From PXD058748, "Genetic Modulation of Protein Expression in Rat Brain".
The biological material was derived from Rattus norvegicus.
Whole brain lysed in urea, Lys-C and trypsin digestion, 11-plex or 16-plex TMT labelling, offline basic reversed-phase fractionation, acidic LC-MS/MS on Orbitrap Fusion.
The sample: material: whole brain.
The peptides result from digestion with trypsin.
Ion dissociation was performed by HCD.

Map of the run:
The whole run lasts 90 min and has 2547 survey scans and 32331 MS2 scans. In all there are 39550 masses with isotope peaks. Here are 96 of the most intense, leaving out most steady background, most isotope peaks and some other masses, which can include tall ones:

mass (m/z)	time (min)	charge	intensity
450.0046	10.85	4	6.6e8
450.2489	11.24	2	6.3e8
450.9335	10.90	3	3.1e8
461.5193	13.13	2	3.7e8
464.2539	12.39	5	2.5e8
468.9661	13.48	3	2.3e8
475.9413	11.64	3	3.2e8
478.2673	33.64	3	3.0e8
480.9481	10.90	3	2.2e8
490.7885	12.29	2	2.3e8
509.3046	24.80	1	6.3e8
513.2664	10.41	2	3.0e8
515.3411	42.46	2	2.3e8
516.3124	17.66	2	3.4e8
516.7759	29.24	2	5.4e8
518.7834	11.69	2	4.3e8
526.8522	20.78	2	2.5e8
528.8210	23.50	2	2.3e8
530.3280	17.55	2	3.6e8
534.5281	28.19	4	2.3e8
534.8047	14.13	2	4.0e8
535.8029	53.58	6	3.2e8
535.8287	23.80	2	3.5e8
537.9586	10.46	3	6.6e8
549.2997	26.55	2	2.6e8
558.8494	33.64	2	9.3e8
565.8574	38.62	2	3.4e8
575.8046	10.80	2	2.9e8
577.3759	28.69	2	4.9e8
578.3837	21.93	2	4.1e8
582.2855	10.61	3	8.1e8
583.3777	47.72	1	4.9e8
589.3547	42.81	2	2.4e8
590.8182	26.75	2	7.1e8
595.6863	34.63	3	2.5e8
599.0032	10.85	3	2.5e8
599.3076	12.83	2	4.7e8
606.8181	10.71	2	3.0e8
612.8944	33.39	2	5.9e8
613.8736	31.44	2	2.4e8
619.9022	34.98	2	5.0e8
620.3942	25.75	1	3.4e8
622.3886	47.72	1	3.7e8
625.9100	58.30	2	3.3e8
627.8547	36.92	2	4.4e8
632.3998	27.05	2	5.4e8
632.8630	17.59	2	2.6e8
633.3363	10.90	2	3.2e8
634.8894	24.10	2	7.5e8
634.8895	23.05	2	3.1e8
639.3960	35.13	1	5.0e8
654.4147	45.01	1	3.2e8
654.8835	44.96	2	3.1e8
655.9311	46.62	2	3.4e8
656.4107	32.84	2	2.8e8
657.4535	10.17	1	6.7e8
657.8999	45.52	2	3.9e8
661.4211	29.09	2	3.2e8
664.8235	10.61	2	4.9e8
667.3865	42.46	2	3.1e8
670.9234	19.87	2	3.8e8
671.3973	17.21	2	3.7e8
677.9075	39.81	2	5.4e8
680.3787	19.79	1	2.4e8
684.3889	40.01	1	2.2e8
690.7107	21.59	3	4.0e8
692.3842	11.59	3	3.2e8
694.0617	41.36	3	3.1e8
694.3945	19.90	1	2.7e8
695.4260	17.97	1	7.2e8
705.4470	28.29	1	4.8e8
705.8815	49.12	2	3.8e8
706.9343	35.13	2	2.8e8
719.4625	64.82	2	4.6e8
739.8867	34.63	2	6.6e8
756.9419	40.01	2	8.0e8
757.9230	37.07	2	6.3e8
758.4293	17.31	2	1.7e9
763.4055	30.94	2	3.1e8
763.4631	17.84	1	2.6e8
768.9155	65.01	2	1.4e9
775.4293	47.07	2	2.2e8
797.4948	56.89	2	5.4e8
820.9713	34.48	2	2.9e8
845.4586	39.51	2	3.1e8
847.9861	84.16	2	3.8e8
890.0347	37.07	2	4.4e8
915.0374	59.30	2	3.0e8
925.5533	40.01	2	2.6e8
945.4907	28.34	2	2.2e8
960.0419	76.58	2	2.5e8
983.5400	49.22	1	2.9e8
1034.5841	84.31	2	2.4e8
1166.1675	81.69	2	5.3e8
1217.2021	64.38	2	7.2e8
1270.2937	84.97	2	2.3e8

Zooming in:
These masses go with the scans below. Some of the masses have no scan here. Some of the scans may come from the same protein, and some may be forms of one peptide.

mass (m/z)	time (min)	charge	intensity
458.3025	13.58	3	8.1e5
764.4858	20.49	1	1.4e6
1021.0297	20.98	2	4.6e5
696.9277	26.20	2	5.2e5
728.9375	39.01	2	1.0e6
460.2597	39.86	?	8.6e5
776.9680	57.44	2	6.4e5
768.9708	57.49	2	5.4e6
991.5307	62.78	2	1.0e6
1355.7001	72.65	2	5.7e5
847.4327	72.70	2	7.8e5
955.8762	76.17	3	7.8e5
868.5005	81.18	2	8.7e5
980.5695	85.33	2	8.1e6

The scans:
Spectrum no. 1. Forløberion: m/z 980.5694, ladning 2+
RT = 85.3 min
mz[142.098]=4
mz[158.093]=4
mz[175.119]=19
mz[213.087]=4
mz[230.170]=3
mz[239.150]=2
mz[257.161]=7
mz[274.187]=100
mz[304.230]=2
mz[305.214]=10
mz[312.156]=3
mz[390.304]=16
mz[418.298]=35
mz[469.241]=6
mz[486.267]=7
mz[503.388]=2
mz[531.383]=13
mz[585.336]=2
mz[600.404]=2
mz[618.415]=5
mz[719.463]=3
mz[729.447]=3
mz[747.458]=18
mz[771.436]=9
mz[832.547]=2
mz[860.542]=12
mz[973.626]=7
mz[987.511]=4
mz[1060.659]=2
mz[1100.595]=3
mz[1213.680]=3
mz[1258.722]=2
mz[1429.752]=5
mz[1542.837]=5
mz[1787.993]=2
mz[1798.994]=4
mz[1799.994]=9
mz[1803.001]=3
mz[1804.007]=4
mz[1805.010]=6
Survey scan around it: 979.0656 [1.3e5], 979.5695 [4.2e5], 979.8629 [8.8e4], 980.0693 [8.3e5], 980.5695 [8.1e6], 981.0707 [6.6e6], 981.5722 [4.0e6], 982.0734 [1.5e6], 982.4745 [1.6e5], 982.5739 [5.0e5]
Annotation:
175.119 y1 +R
274.187 y2 +V
486.267 y4 +PD
585.336 y5 +V
771.436 y7 +SV
987.511 y9 +SE
1100.595 y10 +L
1213.680 y11 +I
1429.752 y13 +SE
1542.837 y14 +I
418.298 b1 +(+304.21)-L
531.383 b2 +I
618.415 b3 +S
747.458 b4 +E
860.542 b5 +I
973.626 b6 +L
1060.659 b7 +S
158.093 y1-NH3
257.161 y2-NH3
469.241 y4-NH3
600.404 b3-H2O
729.447 b4-H2O
1258.722 b9-H2O
390.304 a1
503.388 a2
719.463 a4
832.547 a5
213.087 internal-PD
312.156 internal-VPD
305.214 tag ion
Sequence: (+304.21)-LISEILSESVVPDVR
Estimated confidence: 0.99
Source protein: SWI/SNF-related matrix-associated actin-dependent regulator of chromatin subfamily E member 1 (Smarce1, Q56A18)

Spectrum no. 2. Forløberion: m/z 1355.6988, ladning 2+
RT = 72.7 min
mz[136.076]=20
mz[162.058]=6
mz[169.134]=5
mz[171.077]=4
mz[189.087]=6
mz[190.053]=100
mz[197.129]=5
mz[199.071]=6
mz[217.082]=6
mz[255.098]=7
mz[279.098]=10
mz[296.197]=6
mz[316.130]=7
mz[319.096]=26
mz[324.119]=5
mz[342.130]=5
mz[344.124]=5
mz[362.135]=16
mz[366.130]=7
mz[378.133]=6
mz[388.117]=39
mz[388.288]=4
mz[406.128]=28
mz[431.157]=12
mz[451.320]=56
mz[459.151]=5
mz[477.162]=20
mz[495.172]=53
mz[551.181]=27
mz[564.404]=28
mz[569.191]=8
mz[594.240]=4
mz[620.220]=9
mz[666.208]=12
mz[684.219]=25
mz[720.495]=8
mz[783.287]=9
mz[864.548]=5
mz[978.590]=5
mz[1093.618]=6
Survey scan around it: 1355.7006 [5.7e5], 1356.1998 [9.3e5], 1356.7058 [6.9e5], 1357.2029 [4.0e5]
Annotation:
451.320 y1 +K(+304.21)
564.404 y2 +I
720.495 y4 +GV
864.548 y6 +GS
978.590 y7 +N
1093.618 y8 +D
190.053 b1 +(+42.01)-M(+15.99)
319.096 b2 +E
406.128 b3 +S
569.191 b4 +Y
684.219 b5 +D
783.287 b6 +V
255.098 b2-CH4SO
342.130 b3-CH4SO
388.117 b3-H2O
551.181 b4-H2O
620.220 b5-CH4SO
666.208 b5-H2O
162.058 a1
378.133 a3
169.134 internal-PV-CO
189.087 internal-ES-CO
197.129 internal-PV
199.071 internal-ES-H2O
217.082 internal-ES
279.098 internal-YD
296.197 internal-PVV
366.130 internal-SYD
495.172 internal-ESYD
136.076 immonium Y
Sequence: (+42.01)-M(+15.99)ESYDVIANQPVVIDNGSGVIK(+304.21)
Estimated confidence: 0.99
Source protein: Alpha-centractin (Actr1a, P85515)

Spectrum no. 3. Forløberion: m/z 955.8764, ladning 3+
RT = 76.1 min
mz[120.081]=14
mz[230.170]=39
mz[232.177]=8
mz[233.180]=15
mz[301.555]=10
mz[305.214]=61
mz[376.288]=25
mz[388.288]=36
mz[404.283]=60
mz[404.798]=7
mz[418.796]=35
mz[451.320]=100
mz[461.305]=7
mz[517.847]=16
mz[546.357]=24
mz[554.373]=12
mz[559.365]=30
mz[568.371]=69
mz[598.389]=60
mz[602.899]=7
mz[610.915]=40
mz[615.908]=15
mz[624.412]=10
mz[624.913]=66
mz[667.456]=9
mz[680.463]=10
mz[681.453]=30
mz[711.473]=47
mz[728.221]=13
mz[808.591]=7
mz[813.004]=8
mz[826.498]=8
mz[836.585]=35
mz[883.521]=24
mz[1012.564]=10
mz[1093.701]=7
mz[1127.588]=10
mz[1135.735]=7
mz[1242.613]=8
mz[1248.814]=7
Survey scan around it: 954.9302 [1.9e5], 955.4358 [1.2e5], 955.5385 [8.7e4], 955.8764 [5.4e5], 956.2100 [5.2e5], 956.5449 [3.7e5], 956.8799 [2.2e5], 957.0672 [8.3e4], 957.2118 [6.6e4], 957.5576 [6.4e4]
Annotation:
451.320 y1 +K(+304.21)
598.389 y2 +F
711.473 y3 +L
826.498 y4 +D
883.521 y5 +G
1012.564 y6 +E
1127.588 y7 +D
1242.613 y8 +D
404.283 b1 +(+304.21)-V
836.585 b2 +K(+304.21)
418.796 b2++
517.847 b4++ +PT
1135.735 b5 +T
568.371 b5++
1248.814 b6 +I
624.913 b6++
681.453 b7++ +I
559.365 b5-H2O++
615.908 b6-H2O++
376.288 a1
808.591 a2
120.081 immonium F
305.214 tag ion
Sequence: (+304.21)-VK(+304.21)PTTIIFDDDEGDLFK(+304.21)
Estimated confidence: 0.99
Source protein: WASH complex subunit 2 (Washc2, Q80X08)

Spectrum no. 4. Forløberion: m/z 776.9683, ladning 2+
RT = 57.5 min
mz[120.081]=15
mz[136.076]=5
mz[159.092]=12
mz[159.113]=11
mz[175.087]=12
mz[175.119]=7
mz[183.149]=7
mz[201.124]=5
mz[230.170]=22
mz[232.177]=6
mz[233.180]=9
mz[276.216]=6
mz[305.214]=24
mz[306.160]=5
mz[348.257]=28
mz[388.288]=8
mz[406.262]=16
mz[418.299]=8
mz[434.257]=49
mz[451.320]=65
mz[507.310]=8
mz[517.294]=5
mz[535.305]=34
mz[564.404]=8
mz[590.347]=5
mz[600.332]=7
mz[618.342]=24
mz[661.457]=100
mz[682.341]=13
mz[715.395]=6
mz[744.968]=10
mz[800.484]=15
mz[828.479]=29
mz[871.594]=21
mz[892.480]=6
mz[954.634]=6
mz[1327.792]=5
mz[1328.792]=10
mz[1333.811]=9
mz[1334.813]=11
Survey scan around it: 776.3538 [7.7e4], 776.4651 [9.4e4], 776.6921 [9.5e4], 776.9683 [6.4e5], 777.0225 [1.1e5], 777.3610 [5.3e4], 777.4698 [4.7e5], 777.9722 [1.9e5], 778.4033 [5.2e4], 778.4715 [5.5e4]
Annotation:
451.320 y1 +K(+304.21)
564.404 y2 +L
661.457 y3 +P
871.594 y5 +PL
434.257 b1 +(+304.21)-E
535.305 b2 +T
682.341 b3 +M(+15.99)
892.480 b5 +PL
954.634 y6-CH4SO
517.294 b2-H2O
618.342 b3-CH4SO
715.395 b4-CH4SO
828.479 b5-CH4SO
406.262 a1
507.310 a2
744.968 precursor-CH4SO++
305.214 tag ion
Sequence: (+304.21)-ETM(+15.99)PLPLK(+304.21)
Estimated confidence: 0.99
Source protein: Regulator of G-protein signaling 7-binding protein (Rgs7bp, Q5FVH8)

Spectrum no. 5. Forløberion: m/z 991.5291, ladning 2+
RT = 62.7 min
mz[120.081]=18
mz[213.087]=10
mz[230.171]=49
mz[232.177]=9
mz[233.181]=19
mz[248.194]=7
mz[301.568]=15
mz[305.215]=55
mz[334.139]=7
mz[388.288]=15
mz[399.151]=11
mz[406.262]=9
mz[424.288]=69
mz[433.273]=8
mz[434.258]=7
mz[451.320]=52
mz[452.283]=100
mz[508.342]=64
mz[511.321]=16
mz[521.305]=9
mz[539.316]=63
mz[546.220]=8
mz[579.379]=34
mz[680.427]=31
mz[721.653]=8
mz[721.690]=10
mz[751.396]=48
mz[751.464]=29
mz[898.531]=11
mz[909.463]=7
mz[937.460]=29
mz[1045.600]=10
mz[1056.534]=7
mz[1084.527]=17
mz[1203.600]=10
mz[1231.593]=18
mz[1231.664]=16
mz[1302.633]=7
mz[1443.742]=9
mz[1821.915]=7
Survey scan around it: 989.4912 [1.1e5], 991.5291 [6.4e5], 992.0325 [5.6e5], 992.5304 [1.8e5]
Annotation:
451.320 y1 +K(+304.21)
508.342 y2 +G
579.379 y3 +A
680.427 y4 +T
751.464 y5 +A
898.531 y6 +F
1045.600 y7 +F
1231.664 y9 +GE
1443.742 y11 +PD
452.283 b1 +(+304.21)-F
539.316 b2 +S
751.396 b4 +PD
937.460 b6 +GE
1084.527 b7 +F
1231.593 b8 +F
1302.633 b9 +A
521.305 b2-H2O
424.288 a1
511.321 a2
909.463 a6
1056.534 a7
1203.600 a8
213.087 internal-PD
334.139 internal-GEF
399.151 internal-PDGE
546.220 internal-PDGEF
120.081 immonium F
305.215 tag ion
Sequence: (+304.21)-FSPDGEFFATAGK(+304.21)
Estimated confidence: 0.99
Source protein: DmX-like protein 1 (Dmxl1, A0A8I5ZU67)

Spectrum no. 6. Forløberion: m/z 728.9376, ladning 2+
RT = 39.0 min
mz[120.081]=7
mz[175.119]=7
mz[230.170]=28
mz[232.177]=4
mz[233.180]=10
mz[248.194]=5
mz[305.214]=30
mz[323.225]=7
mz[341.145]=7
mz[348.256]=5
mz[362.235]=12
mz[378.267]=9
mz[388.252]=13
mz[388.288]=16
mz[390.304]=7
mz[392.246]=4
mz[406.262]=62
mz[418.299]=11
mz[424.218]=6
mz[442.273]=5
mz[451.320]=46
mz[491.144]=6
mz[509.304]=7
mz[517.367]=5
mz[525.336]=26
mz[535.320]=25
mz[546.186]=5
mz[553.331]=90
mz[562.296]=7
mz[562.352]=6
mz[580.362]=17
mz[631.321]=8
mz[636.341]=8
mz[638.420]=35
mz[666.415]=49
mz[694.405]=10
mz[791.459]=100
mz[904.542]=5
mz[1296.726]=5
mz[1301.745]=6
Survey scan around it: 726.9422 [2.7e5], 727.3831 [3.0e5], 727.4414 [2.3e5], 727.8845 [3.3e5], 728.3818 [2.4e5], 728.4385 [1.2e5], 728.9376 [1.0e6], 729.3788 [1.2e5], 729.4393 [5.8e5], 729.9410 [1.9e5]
Annotation:
451.320 y1 +K(+304.21)
580.362 y2 +E
694.405 y3 +N
791.459 y4 +P
904.542 y5 +I
406.262 b1 +(+304.21)-T
553.331 b2 +F
666.415 b3 +I
562.352 y2-H2O
535.320 b2-H2O
378.267 a1
525.336 a2
638.420 a3
341.145 internal-PNE
120.081 immonium F
305.214 tag ion
Sequence: (+304.21)-TFIPNEK(+304.21)
Estimated confidence: 0.99
Source protein: Small ribosomal subunit protein mS39 (Ptcd3, A0A8I6ANU2)

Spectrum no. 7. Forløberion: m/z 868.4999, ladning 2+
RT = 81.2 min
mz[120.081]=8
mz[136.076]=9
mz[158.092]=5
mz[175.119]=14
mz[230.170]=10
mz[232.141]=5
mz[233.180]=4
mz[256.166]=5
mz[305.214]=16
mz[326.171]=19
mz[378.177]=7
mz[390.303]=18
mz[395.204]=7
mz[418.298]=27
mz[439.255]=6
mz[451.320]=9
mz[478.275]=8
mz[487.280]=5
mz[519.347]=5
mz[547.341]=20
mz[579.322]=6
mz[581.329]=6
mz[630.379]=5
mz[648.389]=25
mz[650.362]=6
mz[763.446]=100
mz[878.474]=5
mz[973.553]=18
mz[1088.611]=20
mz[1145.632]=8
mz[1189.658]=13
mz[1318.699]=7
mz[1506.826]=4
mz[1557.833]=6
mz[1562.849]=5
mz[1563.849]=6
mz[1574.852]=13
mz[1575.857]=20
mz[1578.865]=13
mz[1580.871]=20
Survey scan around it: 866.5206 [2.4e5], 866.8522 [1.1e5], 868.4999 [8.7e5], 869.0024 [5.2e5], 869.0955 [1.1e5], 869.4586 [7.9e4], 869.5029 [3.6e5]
Annotation:
175.119 y1 +R
232.141 y2 +G
395.204 y3 +Y
579.322 y5 +AL
650.362 y6 +A
763.446 y7 +L
878.474 y8 +D
1088.611 y10 +PL
1189.658 y11 +T
1318.699 y12 +E
418.298 b1 +(+304.21)-L
547.341 b2 +E
648.389 b3 +T
973.553 b6 +PLD
158.092 y1-NH3
378.177 y3-NH3
487.280 y9-H2O++
630.379 b3-H2O
390.303 a1
519.347 a2
256.166 internal-LAA
326.171 internal-PLD
439.255 internal-PLDL
581.329 internal-PLDLAA
136.076 immonium Y
305.214 tag ion
Sequence: (+304.21)-LETPLDLAALYGR
Estimated confidence: 0.99
Source protein: Ankyrin repeat and sterile alpha motif domain-containing protein 1B (Anks1b, P0C6S7)

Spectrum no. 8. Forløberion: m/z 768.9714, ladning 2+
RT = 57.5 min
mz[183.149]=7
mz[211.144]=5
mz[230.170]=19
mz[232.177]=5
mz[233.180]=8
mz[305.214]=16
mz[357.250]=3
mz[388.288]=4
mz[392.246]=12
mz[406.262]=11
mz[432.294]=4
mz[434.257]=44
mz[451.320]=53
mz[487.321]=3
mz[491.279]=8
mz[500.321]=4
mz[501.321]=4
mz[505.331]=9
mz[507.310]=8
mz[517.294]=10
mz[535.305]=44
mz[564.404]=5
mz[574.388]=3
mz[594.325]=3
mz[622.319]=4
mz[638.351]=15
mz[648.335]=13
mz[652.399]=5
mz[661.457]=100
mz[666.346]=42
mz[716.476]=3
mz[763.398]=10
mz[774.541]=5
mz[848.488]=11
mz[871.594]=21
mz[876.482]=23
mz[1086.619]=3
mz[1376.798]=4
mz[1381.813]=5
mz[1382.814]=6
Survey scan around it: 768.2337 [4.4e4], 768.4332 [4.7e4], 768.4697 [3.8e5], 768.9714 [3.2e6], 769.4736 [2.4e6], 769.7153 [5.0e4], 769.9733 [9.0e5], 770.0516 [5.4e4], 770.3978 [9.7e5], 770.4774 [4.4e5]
Relative to scan 4, the neutral mass is about 15.99 Da lighter. Recurring here: that scan's b1, b2, y1, y2, y3 and y5. Shifted by that mass: that scan's b3 to 666.346, b5 to 876.482.
Annotation:
451.320 y1 +K(+304.21)
564.404 y2 +L
661.457 y3 +P
774.541 y4 +L
871.594 y5 +P
434.257 b1 +(+304.21)-E
535.305 b2 +T
666.346 b3 +M
763.398 b4 +P
876.482 b5 +L
1086.619 b7 +PL
517.294 b2-H2O
648.335 b3-H2O
406.262 a1
507.310 a2
638.351 a3
848.488 a5
183.149 internal-PL-CO
211.144 internal-PL
305.214 tag ion
Sequence: (+304.21)-ETMPLPLK(+304.21)
Estimated confidence: 0.99
Source protein: Regulator of G-protein signaling 7-binding protein (Rgs7bp, Q5FVH8)

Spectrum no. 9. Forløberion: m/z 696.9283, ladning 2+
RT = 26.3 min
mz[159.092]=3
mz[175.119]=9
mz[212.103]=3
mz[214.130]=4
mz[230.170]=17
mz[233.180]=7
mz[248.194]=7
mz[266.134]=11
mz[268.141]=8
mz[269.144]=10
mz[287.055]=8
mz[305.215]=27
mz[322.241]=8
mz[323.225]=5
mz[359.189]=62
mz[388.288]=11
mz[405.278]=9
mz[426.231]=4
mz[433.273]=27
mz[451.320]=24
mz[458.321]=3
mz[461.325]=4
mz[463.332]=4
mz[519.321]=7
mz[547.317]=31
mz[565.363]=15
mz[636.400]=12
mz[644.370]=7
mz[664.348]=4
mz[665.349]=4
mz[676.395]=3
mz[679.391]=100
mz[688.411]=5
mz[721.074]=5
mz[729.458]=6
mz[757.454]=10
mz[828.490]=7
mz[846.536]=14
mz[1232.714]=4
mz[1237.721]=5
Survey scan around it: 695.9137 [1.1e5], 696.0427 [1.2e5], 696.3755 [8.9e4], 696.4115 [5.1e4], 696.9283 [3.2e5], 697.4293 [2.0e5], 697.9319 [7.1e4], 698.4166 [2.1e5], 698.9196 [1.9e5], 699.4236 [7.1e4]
Annotation:
451.320 y1 +K(+304.21)
565.363 y2 +N
636.400 y3 +A
846.536 y5 +PL
433.273 b1 +(+304.21)-Q
547.317 b2 +N
644.370 b3 +P
757.454 b4 +L
828.490 b5 +A
405.278 a1
519.321 a2
729.458 a4
688.411 precursor-NH3++
305.215 tag ion
Sequence: (+304.21)-QNPLANK(+304.21)
Estimated confidence: 0.99
Source protein: Dehydrogenase/reductase SDR family member 4 (Dhrs4, Q8VID1)

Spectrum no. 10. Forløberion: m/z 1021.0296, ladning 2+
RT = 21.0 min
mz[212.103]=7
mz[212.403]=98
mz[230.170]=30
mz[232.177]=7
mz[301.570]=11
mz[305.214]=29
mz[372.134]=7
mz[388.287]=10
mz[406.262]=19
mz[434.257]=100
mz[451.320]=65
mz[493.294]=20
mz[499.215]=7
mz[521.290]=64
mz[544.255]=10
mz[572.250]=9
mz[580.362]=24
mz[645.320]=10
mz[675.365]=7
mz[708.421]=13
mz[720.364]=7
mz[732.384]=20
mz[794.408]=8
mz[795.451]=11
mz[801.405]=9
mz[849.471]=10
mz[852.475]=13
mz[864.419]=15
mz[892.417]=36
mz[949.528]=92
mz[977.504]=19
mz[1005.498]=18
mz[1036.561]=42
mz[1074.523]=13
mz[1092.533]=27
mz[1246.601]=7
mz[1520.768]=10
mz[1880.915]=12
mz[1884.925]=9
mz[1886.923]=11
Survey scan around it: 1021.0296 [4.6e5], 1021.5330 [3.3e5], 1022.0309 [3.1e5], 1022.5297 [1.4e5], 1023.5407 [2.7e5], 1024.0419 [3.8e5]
Annotation:
451.320 y1 +K(+304.21)
580.362 y2 +E
708.421 y3 +Q
795.451 y4 +S
852.475 y5 +G
949.528 y6 +P
1036.561 y7 +S
1520.768 y12
434.257 b1 +(+304.21)-E
521.290 b2 +S
675.365 b4 +PG
732.384 b5 +G
892.417 b6 +C(+57.02)
1005.498 b7 +I
1092.533 b8 +S
1246.601 b10 +PG
1074.523 b8-H2O
406.262 a1
493.294 a2
864.419 a6
977.504 a7
212.103 internal-PGG
372.134 internal-PGGC(+57.02)
499.215 internal-PGSQE
572.250 internal-PGGC(+57.02)IS
305.214 tag ion
Sequence: (+304.21)-ESPGGC(+57.02)ISPGSQEK(+304.21)
Estimated confidence: 0.99
Source protein: Microtubule-associated protein 9 (Map9, D3ZAG3)

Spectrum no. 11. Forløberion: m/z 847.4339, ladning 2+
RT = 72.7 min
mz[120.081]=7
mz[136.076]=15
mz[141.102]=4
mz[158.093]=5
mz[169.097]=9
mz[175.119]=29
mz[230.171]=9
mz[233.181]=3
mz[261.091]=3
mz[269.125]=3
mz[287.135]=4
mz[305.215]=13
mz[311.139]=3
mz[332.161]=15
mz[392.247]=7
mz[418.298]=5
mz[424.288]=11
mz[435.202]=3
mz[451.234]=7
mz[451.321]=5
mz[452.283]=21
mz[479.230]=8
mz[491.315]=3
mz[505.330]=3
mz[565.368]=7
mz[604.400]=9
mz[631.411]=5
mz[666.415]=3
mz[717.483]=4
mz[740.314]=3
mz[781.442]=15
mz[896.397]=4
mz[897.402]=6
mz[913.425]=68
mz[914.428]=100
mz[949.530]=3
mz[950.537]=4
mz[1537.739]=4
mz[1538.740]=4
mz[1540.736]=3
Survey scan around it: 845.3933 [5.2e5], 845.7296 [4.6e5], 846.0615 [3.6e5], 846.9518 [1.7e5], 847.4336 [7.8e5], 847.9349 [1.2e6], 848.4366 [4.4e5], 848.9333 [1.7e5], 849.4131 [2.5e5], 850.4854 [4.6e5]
Annotation:
175.119 y1 +R
435.202 y3 +ME
913.425 y7
452.283 b1 +(+304.21)-F
565.368 b2 +I
666.415 b3 +T
781.442 b4 +D
949.530 b6 +PA
158.093 y1-NH3
287.135 y2-NH3
896.397 y7-NH3
424.288 a1
141.102 internal-PA-CO
169.097 internal-PA
261.091 internal-ME
311.139 internal-YF
332.161 internal-PAY
479.230 internal-PAYF
120.081 immonium F
136.076 immonium Y
305.215 tag ion
950.537 b6 M+1
Sequence: (+304.21)-FITDPAYFMER
Estimated confidence: 0.99
Source protein: Huntingtin-associated protein 1 (Hap1, P54256)

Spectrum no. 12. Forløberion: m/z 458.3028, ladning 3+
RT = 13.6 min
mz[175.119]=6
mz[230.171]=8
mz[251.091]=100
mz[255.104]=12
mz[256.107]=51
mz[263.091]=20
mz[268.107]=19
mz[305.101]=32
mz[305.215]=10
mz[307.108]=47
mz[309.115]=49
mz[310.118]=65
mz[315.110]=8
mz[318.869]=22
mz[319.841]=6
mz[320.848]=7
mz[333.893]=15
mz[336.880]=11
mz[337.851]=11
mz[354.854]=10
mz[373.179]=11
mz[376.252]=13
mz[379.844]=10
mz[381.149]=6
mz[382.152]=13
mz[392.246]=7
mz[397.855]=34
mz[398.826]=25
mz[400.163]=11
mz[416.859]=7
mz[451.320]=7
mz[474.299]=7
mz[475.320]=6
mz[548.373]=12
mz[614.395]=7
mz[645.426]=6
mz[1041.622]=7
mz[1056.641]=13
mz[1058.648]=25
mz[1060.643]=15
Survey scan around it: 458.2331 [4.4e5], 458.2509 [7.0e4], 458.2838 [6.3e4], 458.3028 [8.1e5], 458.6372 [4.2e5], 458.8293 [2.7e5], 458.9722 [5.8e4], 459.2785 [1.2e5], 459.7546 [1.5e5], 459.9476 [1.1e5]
Annotation:
451.320 y1 +K(+304.21)
548.373 y2 +P
645.426 y3 +P
376.252 b1 +(+304.21)-A
475.320 b2 +V
614.395 b3-NH3
305.215 tag ion
Sequence: (+304.21)-AVRPPPK(+304.21)
Estimated confidence: 0.90
Source protein: Nucleolar and coiled-body phosphoprotein 1 (Nolc1, P41777)

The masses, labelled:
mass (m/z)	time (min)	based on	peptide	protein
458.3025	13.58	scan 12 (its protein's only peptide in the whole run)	(+304.21)-AVRPPPK(+304.21)	Nolc1 (rests on one peptide)
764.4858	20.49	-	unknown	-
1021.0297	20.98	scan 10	(+304.21)-ESPGGC(+57.02)ISPGSQEK(+304.21)	Map9
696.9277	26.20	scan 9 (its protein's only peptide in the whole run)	(+304.21)-QNPLANK(+304.21)	Dhrs4 (rests on one peptide)
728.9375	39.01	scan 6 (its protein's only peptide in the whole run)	(+304.21)-TFIPNEK(+304.21)	Ptcd3 (rests on one peptide)
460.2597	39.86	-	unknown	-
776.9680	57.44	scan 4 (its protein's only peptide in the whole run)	(+304.21)-ETM(+15.99)PLPLK(+304.21)	Rgs7bp (rests on one peptide)
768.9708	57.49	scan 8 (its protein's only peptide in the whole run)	(+304.21)-ETMPLPLK(+304.21)	Rgs7bp (rests on one peptide)
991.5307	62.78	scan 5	(+304.21)-FSPDGEFFATAGK(+304.21)	Dmxl1
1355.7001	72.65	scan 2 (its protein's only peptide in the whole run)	(+42.01)-M(+15.99)ESYDVIANQPVVIDNGSGVIK(+304.21)	Actr1a (rests on one peptide)
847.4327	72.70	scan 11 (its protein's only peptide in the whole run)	(+304.21)-FITDPAYFMER	Hap1 (rests on one peptide)
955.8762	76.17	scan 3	(+304.21)-VK(+304.21)PTTIIFDDDEGDLFK(+304.21)	Washc2
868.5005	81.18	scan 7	(+304.21)-LETPLDLAALYGR	Anks1b
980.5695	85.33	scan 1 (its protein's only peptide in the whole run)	(+304.21)-LISEILSESVVPDVR	Smarce1 (rests on one peptide)